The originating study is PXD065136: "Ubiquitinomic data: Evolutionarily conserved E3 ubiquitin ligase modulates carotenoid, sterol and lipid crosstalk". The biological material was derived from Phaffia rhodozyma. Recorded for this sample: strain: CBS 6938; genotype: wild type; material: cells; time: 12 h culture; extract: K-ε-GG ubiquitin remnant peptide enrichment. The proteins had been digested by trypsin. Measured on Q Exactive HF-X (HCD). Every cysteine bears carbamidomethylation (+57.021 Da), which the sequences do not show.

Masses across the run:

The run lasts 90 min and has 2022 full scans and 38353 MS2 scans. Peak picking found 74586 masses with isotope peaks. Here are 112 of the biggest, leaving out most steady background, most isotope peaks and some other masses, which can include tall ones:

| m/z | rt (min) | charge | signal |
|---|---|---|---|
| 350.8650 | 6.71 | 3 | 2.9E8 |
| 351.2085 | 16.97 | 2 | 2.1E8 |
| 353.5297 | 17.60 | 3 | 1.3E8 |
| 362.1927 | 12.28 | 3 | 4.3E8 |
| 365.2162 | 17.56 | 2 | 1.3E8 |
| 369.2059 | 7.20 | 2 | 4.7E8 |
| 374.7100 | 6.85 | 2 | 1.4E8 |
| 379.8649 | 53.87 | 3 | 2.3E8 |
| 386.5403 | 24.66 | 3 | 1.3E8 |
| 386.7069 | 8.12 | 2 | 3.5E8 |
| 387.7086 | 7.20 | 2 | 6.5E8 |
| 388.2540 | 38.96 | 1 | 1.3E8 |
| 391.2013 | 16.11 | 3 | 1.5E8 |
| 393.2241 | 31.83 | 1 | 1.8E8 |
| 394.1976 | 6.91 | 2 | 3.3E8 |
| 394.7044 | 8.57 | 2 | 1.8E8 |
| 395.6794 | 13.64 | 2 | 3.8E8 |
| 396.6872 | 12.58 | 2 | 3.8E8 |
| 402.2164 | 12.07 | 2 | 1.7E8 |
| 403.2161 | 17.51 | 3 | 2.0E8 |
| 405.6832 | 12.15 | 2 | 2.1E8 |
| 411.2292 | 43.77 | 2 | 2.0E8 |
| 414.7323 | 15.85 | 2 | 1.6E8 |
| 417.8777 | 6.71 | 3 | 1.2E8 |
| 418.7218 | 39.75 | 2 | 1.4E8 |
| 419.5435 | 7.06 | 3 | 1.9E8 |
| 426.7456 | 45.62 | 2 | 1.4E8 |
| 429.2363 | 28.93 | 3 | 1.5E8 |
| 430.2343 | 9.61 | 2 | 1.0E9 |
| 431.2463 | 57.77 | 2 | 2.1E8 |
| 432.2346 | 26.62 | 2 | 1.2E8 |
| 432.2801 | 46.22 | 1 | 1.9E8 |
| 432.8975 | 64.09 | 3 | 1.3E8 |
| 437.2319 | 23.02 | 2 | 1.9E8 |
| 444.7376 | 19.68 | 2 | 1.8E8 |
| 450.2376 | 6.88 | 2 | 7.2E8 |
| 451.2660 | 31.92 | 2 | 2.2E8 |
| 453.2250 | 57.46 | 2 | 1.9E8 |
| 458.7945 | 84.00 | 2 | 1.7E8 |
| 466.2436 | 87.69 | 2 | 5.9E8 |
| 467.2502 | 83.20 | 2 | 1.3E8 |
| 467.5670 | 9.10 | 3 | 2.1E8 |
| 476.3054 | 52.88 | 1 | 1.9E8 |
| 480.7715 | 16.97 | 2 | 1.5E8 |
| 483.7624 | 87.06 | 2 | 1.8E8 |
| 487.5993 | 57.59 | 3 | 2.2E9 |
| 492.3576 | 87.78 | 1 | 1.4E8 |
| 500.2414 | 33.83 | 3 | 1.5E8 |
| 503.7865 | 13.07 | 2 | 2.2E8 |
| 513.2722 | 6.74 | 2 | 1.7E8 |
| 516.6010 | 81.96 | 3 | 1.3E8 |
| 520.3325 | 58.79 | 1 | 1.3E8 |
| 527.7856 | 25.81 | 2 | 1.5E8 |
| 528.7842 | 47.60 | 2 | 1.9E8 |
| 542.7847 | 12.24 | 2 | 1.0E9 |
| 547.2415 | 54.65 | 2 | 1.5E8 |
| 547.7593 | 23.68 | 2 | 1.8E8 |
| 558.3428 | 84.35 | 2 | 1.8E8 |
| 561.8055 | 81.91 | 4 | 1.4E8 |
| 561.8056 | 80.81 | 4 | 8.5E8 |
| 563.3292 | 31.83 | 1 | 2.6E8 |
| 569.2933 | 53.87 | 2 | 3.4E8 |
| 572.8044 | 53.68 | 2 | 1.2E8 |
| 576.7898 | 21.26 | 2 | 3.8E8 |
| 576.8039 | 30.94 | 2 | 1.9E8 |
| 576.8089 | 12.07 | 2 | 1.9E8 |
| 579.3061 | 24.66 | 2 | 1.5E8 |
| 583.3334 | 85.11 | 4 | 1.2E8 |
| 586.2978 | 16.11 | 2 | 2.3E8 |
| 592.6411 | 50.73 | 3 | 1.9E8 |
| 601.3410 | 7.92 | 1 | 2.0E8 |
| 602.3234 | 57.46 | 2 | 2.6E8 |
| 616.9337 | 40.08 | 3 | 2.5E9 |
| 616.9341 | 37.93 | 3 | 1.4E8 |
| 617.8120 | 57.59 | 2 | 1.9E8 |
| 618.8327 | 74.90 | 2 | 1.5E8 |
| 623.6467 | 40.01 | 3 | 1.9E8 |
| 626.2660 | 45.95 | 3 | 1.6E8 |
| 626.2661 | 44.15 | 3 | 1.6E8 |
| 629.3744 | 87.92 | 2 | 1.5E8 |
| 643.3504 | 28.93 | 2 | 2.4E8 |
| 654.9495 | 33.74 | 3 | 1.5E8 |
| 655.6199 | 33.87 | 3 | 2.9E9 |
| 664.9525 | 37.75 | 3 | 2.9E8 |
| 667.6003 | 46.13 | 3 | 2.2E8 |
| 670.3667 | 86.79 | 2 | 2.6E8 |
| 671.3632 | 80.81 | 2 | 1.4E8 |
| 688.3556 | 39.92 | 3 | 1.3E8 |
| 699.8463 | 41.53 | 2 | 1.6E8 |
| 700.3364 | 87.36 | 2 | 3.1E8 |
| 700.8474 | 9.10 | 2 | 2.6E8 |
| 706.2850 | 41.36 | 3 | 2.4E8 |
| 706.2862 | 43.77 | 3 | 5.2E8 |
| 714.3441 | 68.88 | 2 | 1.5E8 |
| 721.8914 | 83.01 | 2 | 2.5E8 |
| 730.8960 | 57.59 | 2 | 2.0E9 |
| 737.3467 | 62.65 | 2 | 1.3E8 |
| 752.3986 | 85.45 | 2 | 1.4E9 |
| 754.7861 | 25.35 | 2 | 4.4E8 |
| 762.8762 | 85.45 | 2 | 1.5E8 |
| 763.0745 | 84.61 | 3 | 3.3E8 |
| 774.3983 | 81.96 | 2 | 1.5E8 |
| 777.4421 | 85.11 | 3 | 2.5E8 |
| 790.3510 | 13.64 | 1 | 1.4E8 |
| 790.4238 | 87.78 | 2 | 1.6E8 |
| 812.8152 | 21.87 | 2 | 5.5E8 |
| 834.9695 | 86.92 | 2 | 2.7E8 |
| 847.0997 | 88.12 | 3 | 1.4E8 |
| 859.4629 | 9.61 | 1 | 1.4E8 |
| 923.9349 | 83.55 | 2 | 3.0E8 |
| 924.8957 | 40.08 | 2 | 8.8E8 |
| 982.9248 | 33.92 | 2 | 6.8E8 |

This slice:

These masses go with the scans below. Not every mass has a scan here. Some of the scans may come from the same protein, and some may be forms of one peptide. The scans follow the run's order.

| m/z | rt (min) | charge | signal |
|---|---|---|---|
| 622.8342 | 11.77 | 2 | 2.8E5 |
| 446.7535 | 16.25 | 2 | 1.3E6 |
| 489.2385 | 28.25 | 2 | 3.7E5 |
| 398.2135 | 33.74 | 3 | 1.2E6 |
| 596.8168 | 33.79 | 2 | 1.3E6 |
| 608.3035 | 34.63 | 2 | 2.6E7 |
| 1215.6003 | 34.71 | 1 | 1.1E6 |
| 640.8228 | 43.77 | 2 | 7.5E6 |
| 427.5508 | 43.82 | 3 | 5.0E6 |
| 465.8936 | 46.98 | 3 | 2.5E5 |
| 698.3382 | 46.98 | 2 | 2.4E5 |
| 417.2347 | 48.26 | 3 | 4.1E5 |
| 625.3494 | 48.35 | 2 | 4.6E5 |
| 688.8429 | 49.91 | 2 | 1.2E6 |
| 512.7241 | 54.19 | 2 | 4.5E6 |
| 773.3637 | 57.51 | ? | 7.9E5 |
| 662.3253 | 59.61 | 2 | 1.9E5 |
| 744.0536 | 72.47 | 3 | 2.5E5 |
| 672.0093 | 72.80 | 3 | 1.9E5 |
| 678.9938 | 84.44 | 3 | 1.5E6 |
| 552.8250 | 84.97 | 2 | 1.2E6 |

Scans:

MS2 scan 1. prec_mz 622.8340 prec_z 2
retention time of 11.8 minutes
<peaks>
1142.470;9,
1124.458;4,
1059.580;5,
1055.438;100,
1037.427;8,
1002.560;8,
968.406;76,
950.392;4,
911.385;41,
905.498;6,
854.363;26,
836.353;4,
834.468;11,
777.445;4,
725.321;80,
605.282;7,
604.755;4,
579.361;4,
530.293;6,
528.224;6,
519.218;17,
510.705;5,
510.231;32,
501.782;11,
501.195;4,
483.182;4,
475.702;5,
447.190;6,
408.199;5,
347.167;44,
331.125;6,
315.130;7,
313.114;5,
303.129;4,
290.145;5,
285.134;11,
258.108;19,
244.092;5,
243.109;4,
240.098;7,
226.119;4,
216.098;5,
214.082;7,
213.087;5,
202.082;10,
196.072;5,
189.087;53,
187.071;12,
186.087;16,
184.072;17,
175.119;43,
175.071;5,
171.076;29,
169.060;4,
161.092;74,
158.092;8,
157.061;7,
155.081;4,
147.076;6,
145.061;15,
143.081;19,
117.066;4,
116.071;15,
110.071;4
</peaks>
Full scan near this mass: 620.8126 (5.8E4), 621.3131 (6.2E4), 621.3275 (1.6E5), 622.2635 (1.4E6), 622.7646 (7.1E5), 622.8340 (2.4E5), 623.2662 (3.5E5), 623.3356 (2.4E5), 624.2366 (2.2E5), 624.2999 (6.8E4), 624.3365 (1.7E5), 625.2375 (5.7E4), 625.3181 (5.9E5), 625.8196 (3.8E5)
Peak labels: 158.092 (a2) | 169.060 (b2-NH3) | 186.087 (b2) | 243.109 (b3) | 501.782 (y9++) | 530.293 (y10++) | 777.445 (y6) | 834.468 (y7) | 905.498 (y8) | 1002.560 (y9) | 1059.580 (y10)
Likeliest peptide: NAGPAGSTLK(gg)SK 50%; or NAGPAGSTLKSK(gg) 40%
Protein: Zinc finger protein 706 (A0A0F7SSI4, Phaffia rhodozyma)
Looks chimeric with: TSSGGETNYGDR [z=2] - 175.119 (y1) | 189.087 (b2) | 290.145 (y2) | 347.167 (y3) | 510.231 (y4) | 725.321 (y6) | 854.363 (y7) | 911.385 (y8) | 968.406 (y9) | 1055.438 (y10) | 1142.470 (y11)

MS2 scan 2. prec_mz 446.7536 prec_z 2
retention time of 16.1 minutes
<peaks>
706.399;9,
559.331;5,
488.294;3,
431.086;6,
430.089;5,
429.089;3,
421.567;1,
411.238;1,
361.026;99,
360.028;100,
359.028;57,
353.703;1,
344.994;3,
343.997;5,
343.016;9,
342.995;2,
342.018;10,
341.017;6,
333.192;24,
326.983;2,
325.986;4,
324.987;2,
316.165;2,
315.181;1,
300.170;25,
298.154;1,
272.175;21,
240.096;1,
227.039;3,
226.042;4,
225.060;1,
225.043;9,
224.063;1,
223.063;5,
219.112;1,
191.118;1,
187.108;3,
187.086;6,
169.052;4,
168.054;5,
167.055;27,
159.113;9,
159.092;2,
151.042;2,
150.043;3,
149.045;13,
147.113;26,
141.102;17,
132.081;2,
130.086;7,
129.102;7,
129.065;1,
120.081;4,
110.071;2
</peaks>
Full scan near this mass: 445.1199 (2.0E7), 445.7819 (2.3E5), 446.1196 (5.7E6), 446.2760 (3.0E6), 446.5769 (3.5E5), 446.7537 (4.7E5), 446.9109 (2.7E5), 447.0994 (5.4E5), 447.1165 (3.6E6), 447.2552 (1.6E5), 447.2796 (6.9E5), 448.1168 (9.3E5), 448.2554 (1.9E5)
Peak labels: -
Likeliest peptide: unassigned

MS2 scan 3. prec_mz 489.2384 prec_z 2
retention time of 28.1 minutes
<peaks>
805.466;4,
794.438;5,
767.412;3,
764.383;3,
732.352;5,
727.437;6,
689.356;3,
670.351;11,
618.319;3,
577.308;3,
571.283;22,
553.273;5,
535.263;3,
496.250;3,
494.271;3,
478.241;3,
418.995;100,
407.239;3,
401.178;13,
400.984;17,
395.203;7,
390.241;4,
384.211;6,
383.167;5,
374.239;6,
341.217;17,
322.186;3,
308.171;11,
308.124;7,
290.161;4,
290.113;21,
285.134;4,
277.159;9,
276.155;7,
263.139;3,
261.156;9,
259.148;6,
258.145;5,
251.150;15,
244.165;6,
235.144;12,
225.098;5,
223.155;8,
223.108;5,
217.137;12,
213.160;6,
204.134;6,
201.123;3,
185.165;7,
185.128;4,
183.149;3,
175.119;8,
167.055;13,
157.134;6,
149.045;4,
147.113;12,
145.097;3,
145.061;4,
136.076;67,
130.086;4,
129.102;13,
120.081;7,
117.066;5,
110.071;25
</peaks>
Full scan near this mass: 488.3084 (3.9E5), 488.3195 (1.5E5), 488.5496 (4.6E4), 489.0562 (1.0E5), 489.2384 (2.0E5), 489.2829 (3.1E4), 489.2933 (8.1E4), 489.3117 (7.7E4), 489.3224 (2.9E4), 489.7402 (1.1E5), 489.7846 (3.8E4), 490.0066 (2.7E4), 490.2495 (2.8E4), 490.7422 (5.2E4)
Peak labels: 110.071 (H immonium) | 117.066 (a2) | 136.076 (Y immonium) | 145.061 (b2) | 290.113 (b3-H2O) | 308.124 (b3) | 308.171 (GIH internal) | 383.167 (y4-H2O) | 395.203 (GIHS internal) | 401.178 (y4) | 407.239 (VGIH internal) | 496.250 (y5-H2O) | 553.273 (y6-H2O) | 571.283 (y6) | 670.351 (y7)
Likeliest peptide: GSYVGIHSTG 75%
Protein: ATP-dependent RNA helicase SUB2 (A0A0F7SJF6, Phaffia rhodozyma), if the peptide is right

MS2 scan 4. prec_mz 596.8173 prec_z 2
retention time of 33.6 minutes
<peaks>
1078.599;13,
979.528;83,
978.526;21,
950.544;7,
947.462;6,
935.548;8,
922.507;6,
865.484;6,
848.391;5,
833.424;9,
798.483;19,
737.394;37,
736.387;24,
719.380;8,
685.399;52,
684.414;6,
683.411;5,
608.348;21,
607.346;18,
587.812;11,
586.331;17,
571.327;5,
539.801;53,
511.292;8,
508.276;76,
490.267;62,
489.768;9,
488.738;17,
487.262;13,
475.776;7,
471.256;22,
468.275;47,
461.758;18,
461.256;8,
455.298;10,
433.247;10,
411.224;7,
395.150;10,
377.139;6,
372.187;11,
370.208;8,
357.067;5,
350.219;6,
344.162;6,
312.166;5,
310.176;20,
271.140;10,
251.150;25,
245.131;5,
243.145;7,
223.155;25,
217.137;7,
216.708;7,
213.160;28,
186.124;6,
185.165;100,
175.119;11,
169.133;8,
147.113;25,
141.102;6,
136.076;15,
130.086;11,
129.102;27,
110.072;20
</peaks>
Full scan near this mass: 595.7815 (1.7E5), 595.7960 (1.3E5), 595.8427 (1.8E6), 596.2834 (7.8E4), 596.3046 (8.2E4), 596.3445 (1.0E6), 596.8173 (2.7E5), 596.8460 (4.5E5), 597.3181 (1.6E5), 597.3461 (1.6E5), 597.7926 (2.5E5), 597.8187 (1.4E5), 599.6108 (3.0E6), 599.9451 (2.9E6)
Peak labels: 110.072 (H immonium) | 175.119 (y1) | 312.166 (y3-NH3) | 377.139 (b3-H2O) | 395.150 (b3) | 468.275 (y9++) | 487.262 (y5) | 586.331 (y6) | 587.812 (parent-H2O++) | 685.399 (y7) | 798.483 (y8) | 935.548 (y9)
Likeliest peptide: CPHIVVGTPGR 99%
Protein: ATP-dependent RNA helicase SUB2 (A0A0F7SJF6, Phaffia rhodozyma)

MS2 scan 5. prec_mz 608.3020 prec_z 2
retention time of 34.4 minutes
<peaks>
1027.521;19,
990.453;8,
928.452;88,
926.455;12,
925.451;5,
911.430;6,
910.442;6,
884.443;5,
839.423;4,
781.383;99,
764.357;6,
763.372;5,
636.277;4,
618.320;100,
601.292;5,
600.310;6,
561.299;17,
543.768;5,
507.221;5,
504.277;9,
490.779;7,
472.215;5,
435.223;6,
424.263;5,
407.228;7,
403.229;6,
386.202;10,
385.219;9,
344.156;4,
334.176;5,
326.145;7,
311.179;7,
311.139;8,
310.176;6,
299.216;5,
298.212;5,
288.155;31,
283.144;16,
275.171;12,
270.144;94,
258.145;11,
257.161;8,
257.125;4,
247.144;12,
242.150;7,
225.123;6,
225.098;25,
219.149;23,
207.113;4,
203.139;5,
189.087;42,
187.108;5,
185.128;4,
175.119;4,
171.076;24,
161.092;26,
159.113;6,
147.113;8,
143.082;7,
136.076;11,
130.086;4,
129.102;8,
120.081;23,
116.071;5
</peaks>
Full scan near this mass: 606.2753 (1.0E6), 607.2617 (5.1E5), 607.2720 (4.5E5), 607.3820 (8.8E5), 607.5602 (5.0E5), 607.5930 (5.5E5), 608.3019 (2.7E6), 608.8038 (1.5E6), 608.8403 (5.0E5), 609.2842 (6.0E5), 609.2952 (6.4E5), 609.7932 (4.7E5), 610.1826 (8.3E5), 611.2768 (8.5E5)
Peak labels: 120.081 (F immonium) | 129.102 (y1-H2O) | 130.086 (y1-NH3) | 136.076 (Y immonium) | 147.113 (y1) | 159.113 (SV-CO internal) | 161.092 (a2) | 171.076 (b2-H2O) | 187.108 (SV internal) | 189.087 (b2) | 219.149 (VF-CO internal) | 247.144 (VF internal) | 257.125 (QQ internal) | 257.161 (y2-H2O) | 258.145 (y2-NH3) | 270.144 (b3-H2O) | 275.171 (y2) | 283.144 (FY-CO internal) | 288.155 (b3) | 311.139 (FY internal) | 334.176 (SVF internal) | 344.156 (GGTQ internal) | 385.219 (y3-H2O) | 386.202 (y3-NH3) | 403.229 (y3) | 407.228 (a4) | 435.223 (b4) | 504.277 (y4) | 561.299 (y5) | 600.310 (y6-H2O) | 601.292 (y6-NH3) | 618.320 (y6) | 763.372 (y7-H2O) | 764.357 (y7-NH3) | 781.383 (y7) | 910.442 (y8-H2O) | 911.430 (y8-NH3) | 928.452 (y8) | 1027.521 (y9)
Likeliest peptide: TSVFYGGTQQK 99%
Protein: ATP-dependent RNA helicase SUB2 (A0A0F7SJF6, Phaffia rhodozyma)

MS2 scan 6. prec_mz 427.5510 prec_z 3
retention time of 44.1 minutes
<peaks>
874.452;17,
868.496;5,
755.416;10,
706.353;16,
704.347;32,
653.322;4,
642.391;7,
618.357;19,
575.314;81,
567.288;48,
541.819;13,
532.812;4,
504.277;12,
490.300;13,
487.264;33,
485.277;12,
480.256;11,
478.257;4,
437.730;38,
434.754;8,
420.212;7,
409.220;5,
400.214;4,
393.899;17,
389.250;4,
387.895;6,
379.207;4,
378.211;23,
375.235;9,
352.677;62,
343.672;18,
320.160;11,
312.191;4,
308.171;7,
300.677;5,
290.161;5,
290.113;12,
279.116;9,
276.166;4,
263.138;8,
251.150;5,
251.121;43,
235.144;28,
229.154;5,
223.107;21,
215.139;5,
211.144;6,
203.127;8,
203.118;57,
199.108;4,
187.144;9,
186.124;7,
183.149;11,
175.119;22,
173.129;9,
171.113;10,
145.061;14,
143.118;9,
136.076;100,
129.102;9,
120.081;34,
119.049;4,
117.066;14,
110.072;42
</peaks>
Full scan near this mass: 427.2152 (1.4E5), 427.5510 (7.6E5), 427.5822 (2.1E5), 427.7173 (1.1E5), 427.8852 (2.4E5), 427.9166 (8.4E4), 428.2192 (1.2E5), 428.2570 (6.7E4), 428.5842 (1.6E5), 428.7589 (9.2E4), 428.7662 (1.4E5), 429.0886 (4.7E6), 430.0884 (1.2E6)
Peak labels: 110.072 (H immonium) | 117.066 (a2) | 120.081 (F immonium) | 136.076 (Y immonium) | 143.118 (GI-CO internal) | 145.061 (b2) | 171.113 (GI internal) | 175.119 (y1) | 235.144 (YV-CO internal) | 251.150 (IH internal) | 263.138 (YV internal) | 290.113 (b3-H2O) | 308.171 (GIH internal) | 320.160 (YVG internal) | 343.672 (y6-H2O++) | 352.677 (y6++) | 379.207 (y3) | 400.214 (y7-H2O++) | 409.220 (y7++) | 437.730 (y8++) | 478.257 (y9-H2O++) | 480.256 (y4) | 487.264 (y9++) | 567.288 (y5) | 704.347 (y6) | 874.452 (y8)
Likeliest peptide: GSYVGIHSTGFR 99%
Protein: ATP-dependent RNA helicase SUB2 (A0A0F7SJF6, Phaffia rhodozyma)

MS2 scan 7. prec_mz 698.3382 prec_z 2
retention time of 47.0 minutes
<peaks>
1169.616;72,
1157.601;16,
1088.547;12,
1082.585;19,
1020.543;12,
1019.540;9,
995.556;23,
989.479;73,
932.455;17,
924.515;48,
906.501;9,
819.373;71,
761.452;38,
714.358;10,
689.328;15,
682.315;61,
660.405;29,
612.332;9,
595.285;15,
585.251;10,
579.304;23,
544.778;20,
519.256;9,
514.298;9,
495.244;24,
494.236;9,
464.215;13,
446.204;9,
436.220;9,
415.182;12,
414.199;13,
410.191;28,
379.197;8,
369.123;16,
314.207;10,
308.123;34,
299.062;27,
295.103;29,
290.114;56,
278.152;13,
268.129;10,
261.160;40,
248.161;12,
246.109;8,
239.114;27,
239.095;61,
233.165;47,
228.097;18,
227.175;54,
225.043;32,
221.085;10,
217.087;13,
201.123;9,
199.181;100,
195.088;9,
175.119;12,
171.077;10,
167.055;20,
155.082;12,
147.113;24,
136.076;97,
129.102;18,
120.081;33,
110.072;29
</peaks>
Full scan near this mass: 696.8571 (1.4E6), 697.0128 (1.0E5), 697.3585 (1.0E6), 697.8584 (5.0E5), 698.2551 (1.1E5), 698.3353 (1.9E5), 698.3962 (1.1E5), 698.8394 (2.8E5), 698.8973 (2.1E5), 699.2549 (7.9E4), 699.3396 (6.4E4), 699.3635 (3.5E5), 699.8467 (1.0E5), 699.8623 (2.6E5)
Compared with scan 6, the neutral mass is about 115.03 Da heavier. Shifted by that mass, divided by the ion's charge: that scan's y3 to 494.236 (y4 here), y4 to 595.285 (y5 here), y5 to 682.315 (y6 here), y6 to 819.373 (y7 here), y6++ to 410.191 (y7++ here).
Peak labels: 110.072 (H immonium) | 120.081 (F immonium) | 136.076 (Y immonium) | 228.097 (STG-H2O internal) | 246.109 (STG internal) | 290.114 (b3-H2O) | 308.123 (b3) | 410.191 (y7++) | 436.220 (a5) | 446.204 (b5-H2O) | 464.215 (b5) | 494.236 (y4) | 495.244 (y9++) | 544.778 (y10++) | 595.285 (y5) | 682.315 (y6) | 689.328 (parent-H2O++) | 714.358 (b7) | 819.373 (y7) | 932.455 (y8) | 989.479 (y9) | 1088.547 (y10)
Likeliest peptide: GSYVGIHSTGFRD 99%
Protein: ATP-dependent RNA helicase SUB2 (A0A0F7SJF6, Phaffia rhodozyma)

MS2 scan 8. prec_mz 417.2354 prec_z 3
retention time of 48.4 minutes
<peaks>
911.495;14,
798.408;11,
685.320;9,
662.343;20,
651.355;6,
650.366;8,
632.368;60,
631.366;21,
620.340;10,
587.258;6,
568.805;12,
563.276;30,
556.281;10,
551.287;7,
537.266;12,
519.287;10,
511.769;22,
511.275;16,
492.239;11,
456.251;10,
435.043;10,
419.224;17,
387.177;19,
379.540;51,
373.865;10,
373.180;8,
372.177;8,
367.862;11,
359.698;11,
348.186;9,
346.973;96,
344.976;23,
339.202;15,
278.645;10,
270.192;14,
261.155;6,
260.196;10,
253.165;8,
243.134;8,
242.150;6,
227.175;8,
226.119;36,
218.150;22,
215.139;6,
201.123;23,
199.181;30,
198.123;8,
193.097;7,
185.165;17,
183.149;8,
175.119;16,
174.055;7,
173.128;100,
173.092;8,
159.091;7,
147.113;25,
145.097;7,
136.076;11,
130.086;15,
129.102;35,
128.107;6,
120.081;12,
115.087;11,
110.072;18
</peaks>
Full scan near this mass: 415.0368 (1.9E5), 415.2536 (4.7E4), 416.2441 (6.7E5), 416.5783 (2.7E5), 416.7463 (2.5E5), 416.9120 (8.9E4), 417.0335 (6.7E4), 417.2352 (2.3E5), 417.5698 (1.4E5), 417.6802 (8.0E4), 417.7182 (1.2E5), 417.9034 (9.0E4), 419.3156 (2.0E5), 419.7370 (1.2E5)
Peak labels: 110.072 (H immonium) | 129.102 (y1-H2O) | 130.086 (y1-NH3) | 147.113 (y1) | 183.149 (a2) | 261.155 (y2) | 278.645 (y5++) | 339.202 (b3) | 348.186 (y3) | 379.540 (y10+++) | 419.224 (y4) | 456.251 (y8++) | 511.275 (y9-H2O++) | 511.769 (y9-NH3++) | 556.281 (y5) | 568.805 (y10++) | 685.320 (y6) | 798.408 (y7) | 911.495 (y8)
Likeliest peptide: LPQLLEHASNK 99%
Protein: Zinc finger protein 706 (A0A0F7SSI4, Phaffia rhodozyma)

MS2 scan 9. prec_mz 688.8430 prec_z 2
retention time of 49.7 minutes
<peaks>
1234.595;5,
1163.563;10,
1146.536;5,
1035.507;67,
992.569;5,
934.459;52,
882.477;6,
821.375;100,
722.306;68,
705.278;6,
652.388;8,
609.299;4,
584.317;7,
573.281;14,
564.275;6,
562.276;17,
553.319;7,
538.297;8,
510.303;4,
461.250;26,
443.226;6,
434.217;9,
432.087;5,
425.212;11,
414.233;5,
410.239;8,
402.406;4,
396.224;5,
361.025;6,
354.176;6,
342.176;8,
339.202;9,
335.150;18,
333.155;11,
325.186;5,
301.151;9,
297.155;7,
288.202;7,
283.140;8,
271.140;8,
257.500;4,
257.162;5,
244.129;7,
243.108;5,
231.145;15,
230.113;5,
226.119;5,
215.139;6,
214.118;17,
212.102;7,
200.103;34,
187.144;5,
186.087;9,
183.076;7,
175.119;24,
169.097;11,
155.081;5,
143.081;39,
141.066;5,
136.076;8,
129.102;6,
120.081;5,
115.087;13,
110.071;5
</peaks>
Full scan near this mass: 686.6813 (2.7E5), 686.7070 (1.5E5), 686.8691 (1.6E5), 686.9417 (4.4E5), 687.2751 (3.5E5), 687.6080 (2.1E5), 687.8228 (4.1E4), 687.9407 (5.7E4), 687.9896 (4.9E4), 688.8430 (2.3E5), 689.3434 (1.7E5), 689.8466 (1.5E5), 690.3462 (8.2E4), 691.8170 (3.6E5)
Peak labels: 115.087 (a2) | 143.081 (b2) | 175.119 (y1) | 187.144 (TI-CO internal) | 200.103 (AQ internal) | 212.102 (QT-H2O internal) | 214.118 (b3) | 215.139 (TI internal) | 230.113 (QT internal) | 271.140 (AAQ internal) | 283.140 (AQT-H2O internal) | 301.151 (AQT internal) | 335.150 (y2) | 342.176 (b4) | 414.233 (AQTI internal) | 425.212 (b5-H2O) | 434.217 (y3) | 443.226 (b5) | 538.297 (b6-H2O) | 562.276 (y4) | 573.281 (y9-H2O++) | 705.278 (y5-NH3) | 722.306 (y5) | 821.375 (y6) | 934.459 (y7) | 1035.507 (y8) | 1146.536 (y9-NH3) | 1163.563 (y9) | 1234.595 (y10)
Likeliest peptide: AAAQTIVCQVCR 99%
Protein: Zinc finger protein 706 (A0A0F7SSI4, Phaffia rhodozyma)

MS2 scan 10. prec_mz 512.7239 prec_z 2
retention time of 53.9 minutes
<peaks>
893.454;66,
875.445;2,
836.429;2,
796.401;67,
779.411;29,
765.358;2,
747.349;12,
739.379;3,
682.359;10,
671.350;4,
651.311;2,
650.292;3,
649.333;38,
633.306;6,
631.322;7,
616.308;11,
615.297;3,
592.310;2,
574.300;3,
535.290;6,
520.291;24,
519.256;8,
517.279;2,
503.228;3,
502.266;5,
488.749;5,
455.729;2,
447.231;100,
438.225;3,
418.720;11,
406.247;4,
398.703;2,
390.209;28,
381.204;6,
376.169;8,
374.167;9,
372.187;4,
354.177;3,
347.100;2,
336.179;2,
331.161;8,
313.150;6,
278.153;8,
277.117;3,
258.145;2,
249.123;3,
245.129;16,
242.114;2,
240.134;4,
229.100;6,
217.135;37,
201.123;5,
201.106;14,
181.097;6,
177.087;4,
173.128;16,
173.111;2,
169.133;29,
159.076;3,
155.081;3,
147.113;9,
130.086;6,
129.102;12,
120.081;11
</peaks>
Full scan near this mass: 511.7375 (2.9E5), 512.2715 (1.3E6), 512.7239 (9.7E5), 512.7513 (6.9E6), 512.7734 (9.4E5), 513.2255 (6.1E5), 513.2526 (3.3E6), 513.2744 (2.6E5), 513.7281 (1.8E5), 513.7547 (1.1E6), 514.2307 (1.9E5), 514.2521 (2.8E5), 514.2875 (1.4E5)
Peak labels: 120.081 (F immonium) | 159.076 (y2-H2O) | 173.128 (a2) | 177.087 (y2) | 201.123 (b2) | 313.150 (y4-H2O) | 331.161 (y4)
Likeliest peptide: TVADCFPGSA 50%
Protein: Zinc finger protein 706 (A0A0F7SSI4, Phaffia rhodozyma), if the peptide is right
Looks chimeric with: LMPFEKMK [z=2] - 147.113 (y1) | 278.153 (y2) | 406.247 (y3) | 535.290 (y4) | 682.359 (y5) | 779.411 (y6)

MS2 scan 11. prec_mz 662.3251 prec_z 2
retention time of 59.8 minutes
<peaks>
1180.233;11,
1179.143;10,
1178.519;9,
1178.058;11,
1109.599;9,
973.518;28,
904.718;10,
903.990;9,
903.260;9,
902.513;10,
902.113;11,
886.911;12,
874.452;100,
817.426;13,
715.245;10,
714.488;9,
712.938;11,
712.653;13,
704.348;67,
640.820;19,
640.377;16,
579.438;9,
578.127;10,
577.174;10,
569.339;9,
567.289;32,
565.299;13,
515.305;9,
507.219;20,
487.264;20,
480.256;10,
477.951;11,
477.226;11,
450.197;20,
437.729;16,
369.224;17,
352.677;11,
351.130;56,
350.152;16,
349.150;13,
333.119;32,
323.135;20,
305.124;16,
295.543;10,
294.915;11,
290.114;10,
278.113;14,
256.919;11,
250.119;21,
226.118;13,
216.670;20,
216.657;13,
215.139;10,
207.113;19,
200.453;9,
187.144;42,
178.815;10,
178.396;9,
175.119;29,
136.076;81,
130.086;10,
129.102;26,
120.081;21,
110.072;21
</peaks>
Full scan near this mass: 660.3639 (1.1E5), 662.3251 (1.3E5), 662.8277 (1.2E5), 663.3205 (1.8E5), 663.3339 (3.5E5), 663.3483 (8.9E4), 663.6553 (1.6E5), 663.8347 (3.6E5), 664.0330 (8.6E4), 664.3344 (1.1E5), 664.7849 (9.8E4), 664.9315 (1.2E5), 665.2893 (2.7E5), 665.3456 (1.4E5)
Against scan 6, this peptide measures about 43.00 Da heavier. The peaks in common include scan 6's y1, y4, y5, y6, y6++, y8, y8++ and y9++.
Peak labels: 110.072 (H immonium) | 120.081 (F immonium) | 136.076 (Y immonium) | 175.119 (y1) | 323.135 (a3) | 333.119 (b3-H2O) | 351.130 (b3) | 352.677 (y6++) | 437.729 (y8++) | 450.197 (b4) | 480.256 (y4) | 487.264 (y9++) | 507.219 (b5) | 567.289 (y5) | 704.348 (y6) | 817.426 (y7) | 874.452 (y8) | 973.518 (y9)
Likeliest peptide: (carb)-GSYVGIHSTGFR 85%
Protein: ATP-dependent RNA helicase SUB2 (A0A0F7SJF6, Phaffia rhodozyma)

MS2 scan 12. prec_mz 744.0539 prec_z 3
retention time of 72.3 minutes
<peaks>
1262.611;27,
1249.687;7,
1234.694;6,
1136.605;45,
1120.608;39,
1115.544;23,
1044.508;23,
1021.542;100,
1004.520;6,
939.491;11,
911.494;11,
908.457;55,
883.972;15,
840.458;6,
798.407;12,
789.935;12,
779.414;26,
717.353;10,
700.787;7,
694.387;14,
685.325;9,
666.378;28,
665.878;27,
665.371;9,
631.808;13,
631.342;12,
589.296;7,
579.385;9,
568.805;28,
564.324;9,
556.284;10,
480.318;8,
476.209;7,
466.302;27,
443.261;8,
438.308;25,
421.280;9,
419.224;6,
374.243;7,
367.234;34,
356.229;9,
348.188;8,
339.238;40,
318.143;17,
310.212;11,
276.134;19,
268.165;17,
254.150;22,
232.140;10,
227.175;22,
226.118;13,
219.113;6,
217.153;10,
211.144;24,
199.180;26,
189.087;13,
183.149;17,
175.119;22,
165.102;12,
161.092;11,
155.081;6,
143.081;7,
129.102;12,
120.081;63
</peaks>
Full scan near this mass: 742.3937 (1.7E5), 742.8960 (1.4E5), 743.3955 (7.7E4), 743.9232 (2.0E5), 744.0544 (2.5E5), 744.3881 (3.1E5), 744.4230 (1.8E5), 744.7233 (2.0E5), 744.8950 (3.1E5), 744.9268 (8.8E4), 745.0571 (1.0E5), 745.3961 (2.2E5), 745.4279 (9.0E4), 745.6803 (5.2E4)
Relative to scan 8, this peptide measures about 980.46 Da heavier. Recurring here: that scan's y3, y4, y5, y6, y7, y8 and y10++.
Peak labels: 120.081 (F immonium) | 129.102 (y1-H2O) | 161.092 (a2) | 189.087 (b2) | 318.143 (b3-H2O) | 348.188 (y3) | 419.224 (y4) | 443.261 (SK(gg)L internal) | 556.284 (y5) | 568.805 (y10++) | 685.325 (y6) | 789.935 (y13++) | 798.407 (y7) | 840.458 (y14++) | 883.972 (y15++) | 911.494 (y8) | 939.491 (y16-NH3++) | 1021.542 (y17++) | 1136.605 (y10) | 1249.687 (y11)
Likeliest peptide: STFQSTSK(gg)LPQLLEHASNK 99%
Protein: Zinc finger protein 706 (A0A0F7SSI4, Phaffia rhodozyma)

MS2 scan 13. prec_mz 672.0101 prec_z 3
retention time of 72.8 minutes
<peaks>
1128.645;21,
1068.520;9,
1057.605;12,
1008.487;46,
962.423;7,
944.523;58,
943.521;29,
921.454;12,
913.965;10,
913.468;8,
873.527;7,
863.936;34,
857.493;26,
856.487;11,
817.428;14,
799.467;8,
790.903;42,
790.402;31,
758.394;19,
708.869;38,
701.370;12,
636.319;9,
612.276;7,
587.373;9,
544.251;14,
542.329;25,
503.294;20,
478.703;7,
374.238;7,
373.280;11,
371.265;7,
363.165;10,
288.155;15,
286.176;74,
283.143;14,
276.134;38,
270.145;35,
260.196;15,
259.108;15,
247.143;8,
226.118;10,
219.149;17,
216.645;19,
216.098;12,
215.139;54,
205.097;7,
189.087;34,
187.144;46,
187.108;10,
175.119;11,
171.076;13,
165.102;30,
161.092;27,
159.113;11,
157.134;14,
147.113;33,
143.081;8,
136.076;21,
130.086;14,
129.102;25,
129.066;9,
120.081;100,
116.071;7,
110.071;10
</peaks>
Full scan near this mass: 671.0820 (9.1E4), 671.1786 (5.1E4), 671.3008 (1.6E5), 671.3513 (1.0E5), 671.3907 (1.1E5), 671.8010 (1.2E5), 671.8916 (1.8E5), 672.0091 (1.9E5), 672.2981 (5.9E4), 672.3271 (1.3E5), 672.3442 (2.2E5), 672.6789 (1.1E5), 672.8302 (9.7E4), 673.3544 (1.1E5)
Relative to scan 5, this peptide measures about 798.42 Da heavier. Shared peaks include scan 5's b2, b3 and y1.
Peak labels: 120.081 (F immonium) | 129.102 (y1-H2O) | 130.086 (y1-NH3) | 136.076 (Y immonium) | 147.113 (y1) | 161.092 (a2) | 171.076 (b2-H2O) | 187.144 (y3++) | 189.087 (b2) | 216.098 (GGT internal) | 260.196 (y2) | 270.145 (b3-H2O) | 288.155 (b3) | 373.280 (y3) | 587.373 (y5) | 708.869 (y13++) | 790.402 (y14++) | 790.903 (y14++ isotope) | 817.428 (y7) | 863.936 (y15++) | 913.468 (y16++) | 913.965 (y16++ isotope)
Likeliest peptide: TSVFYGGTQQKN(deam)DVDLLK 95%
Protein: ATP-dependent RNA helicase SUB2 (A0A0F7SJF6, Phaffia rhodozyma)

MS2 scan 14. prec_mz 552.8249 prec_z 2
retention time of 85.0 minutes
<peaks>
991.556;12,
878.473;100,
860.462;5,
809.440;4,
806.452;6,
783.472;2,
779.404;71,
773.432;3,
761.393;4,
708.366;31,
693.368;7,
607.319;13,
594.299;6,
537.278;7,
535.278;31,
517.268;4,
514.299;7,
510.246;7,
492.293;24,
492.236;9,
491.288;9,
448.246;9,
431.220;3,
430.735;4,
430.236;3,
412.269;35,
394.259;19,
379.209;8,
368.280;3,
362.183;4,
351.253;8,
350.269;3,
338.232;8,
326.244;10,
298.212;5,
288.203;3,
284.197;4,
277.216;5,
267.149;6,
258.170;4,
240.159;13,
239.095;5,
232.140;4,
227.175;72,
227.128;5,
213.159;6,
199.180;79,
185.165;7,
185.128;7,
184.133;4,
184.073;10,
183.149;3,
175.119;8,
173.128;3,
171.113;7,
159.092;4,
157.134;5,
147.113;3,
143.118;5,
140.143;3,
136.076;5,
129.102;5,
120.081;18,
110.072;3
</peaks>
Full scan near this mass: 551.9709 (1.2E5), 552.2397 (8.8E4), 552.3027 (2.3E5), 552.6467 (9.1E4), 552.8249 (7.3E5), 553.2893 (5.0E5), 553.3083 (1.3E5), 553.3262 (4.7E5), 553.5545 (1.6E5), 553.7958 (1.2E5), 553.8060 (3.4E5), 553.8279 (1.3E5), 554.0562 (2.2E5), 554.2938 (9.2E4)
Peak labels: 120.081 (F immonium) | 143.118 (VA-CO internal) | 171.113 (VA internal) | 175.119 (y1) | 185.165 (LV-CO internal) | 199.180 (a2) | 213.159 (LV internal) | 227.175 (b2) | 232.140 (y2) | 284.197 (LVA internal) | 326.244 (b3) | 362.183 (y3-NH3) | 379.209 (y3) | 430.735 (y8-H2O++) | 492.293 (y4) | 607.319 (y5) | 708.366 (y6) | 761.393 (y7-H2O) | 779.404 (y7) | 860.462 (y8-H2O) | 878.473 (y8) | 991.556 (y9)
Likeliest peptide: ILVATDIFGR 99%
Protein: ATP-dependent RNA helicase SUB2 (A0A0F7SJF6, Phaffia rhodozyma)

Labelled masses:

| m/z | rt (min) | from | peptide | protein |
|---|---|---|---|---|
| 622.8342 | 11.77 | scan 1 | NAGPAGSTLK(gg)SK (site uncertain) | Zinc finger protein 706 (A0A0F7SSI4) |
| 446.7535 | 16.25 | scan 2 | not assigned | - |
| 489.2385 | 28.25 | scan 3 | GSYVGIHSTG (uncertain) | ATP-dependent RNA helicase SUB2 (A0A0F7SJF6), if the peptide is right |
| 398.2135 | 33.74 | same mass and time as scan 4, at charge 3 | CPHIVVGTPGR | ATP-dependent RNA helicase SUB2 (A0A0F7SJF6) |
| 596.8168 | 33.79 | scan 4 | CPHIVVGTPGR | ATP-dependent RNA helicase SUB2 (A0A0F7SJF6) |
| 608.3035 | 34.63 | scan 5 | TSVFYGGTQQK | ATP-dependent RNA helicase SUB2 (A0A0F7SJF6) |
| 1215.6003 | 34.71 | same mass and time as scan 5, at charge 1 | TSVFYGGTQQK | ATP-dependent RNA helicase SUB2 (A0A0F7SJF6) |
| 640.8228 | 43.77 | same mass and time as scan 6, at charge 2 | GSYVGIHSTGFR | ATP-dependent RNA helicase SUB2 (A0A0F7SJF6) |
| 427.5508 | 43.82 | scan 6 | GSYVGIHSTGFR | ATP-dependent RNA helicase SUB2 (A0A0F7SJF6) |
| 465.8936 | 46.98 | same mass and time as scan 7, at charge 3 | GSYVGIHSTGFRD | ATP-dependent RNA helicase SUB2 (A0A0F7SJF6) |
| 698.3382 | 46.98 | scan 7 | GSYVGIHSTGFRD | ATP-dependent RNA helicase SUB2 (A0A0F7SJF6) |
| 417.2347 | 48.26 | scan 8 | LPQLLEHASNK | Zinc finger protein 706 (A0A0F7SSI4) |
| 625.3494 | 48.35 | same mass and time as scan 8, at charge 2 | LPQLLEHASNK | Zinc finger protein 706 (A0A0F7SSI4) |
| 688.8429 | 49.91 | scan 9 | AAAQTIVCQVCR | Zinc finger protein 706 (A0A0F7SSI4) |
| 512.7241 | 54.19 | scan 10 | TVADCFPGSA (only a guess) | Zinc finger protein 706 (A0A0F7SSI4), if the peptide is right |
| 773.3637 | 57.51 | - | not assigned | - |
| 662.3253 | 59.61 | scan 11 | (carb)-GSYVGIHSTGFR | ATP-dependent RNA helicase SUB2 (A0A0F7SJF6) |
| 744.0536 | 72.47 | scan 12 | STFQSTSK(gg)LPQLLEHASNK | Zinc finger protein 706 (A0A0F7SSI4) |
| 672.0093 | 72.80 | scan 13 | TSVFYGGTQQKN(deam)DVDLLK | ATP-dependent RNA helicase SUB2 (A0A0F7SJF6) |
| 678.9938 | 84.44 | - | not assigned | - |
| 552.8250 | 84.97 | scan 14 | ILVATDIFGR | ATP-dependent RNA helicase SUB2 (A0A0F7SJF6) |

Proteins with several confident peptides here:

- Scans 1, 8, 9 and 12: 4 peptides of Zinc finger protein 706 (A0A0F7SSI4, Phaffia rhodozyma). These scans cover residues 20-62 of its 75 residues. Scan 10 may belong here too.
- Scans 4, 5, 6, 7, 11, 13 and 14: 6 peptides of ATP-dependent RNA helicase SUB2 (A0A0F7SJF6, Phaffia rhodozyma). These scans cover residues 83-95, 191-208, 213-223 and 388-397 of its 474 residues. Scan 3 may belong here too.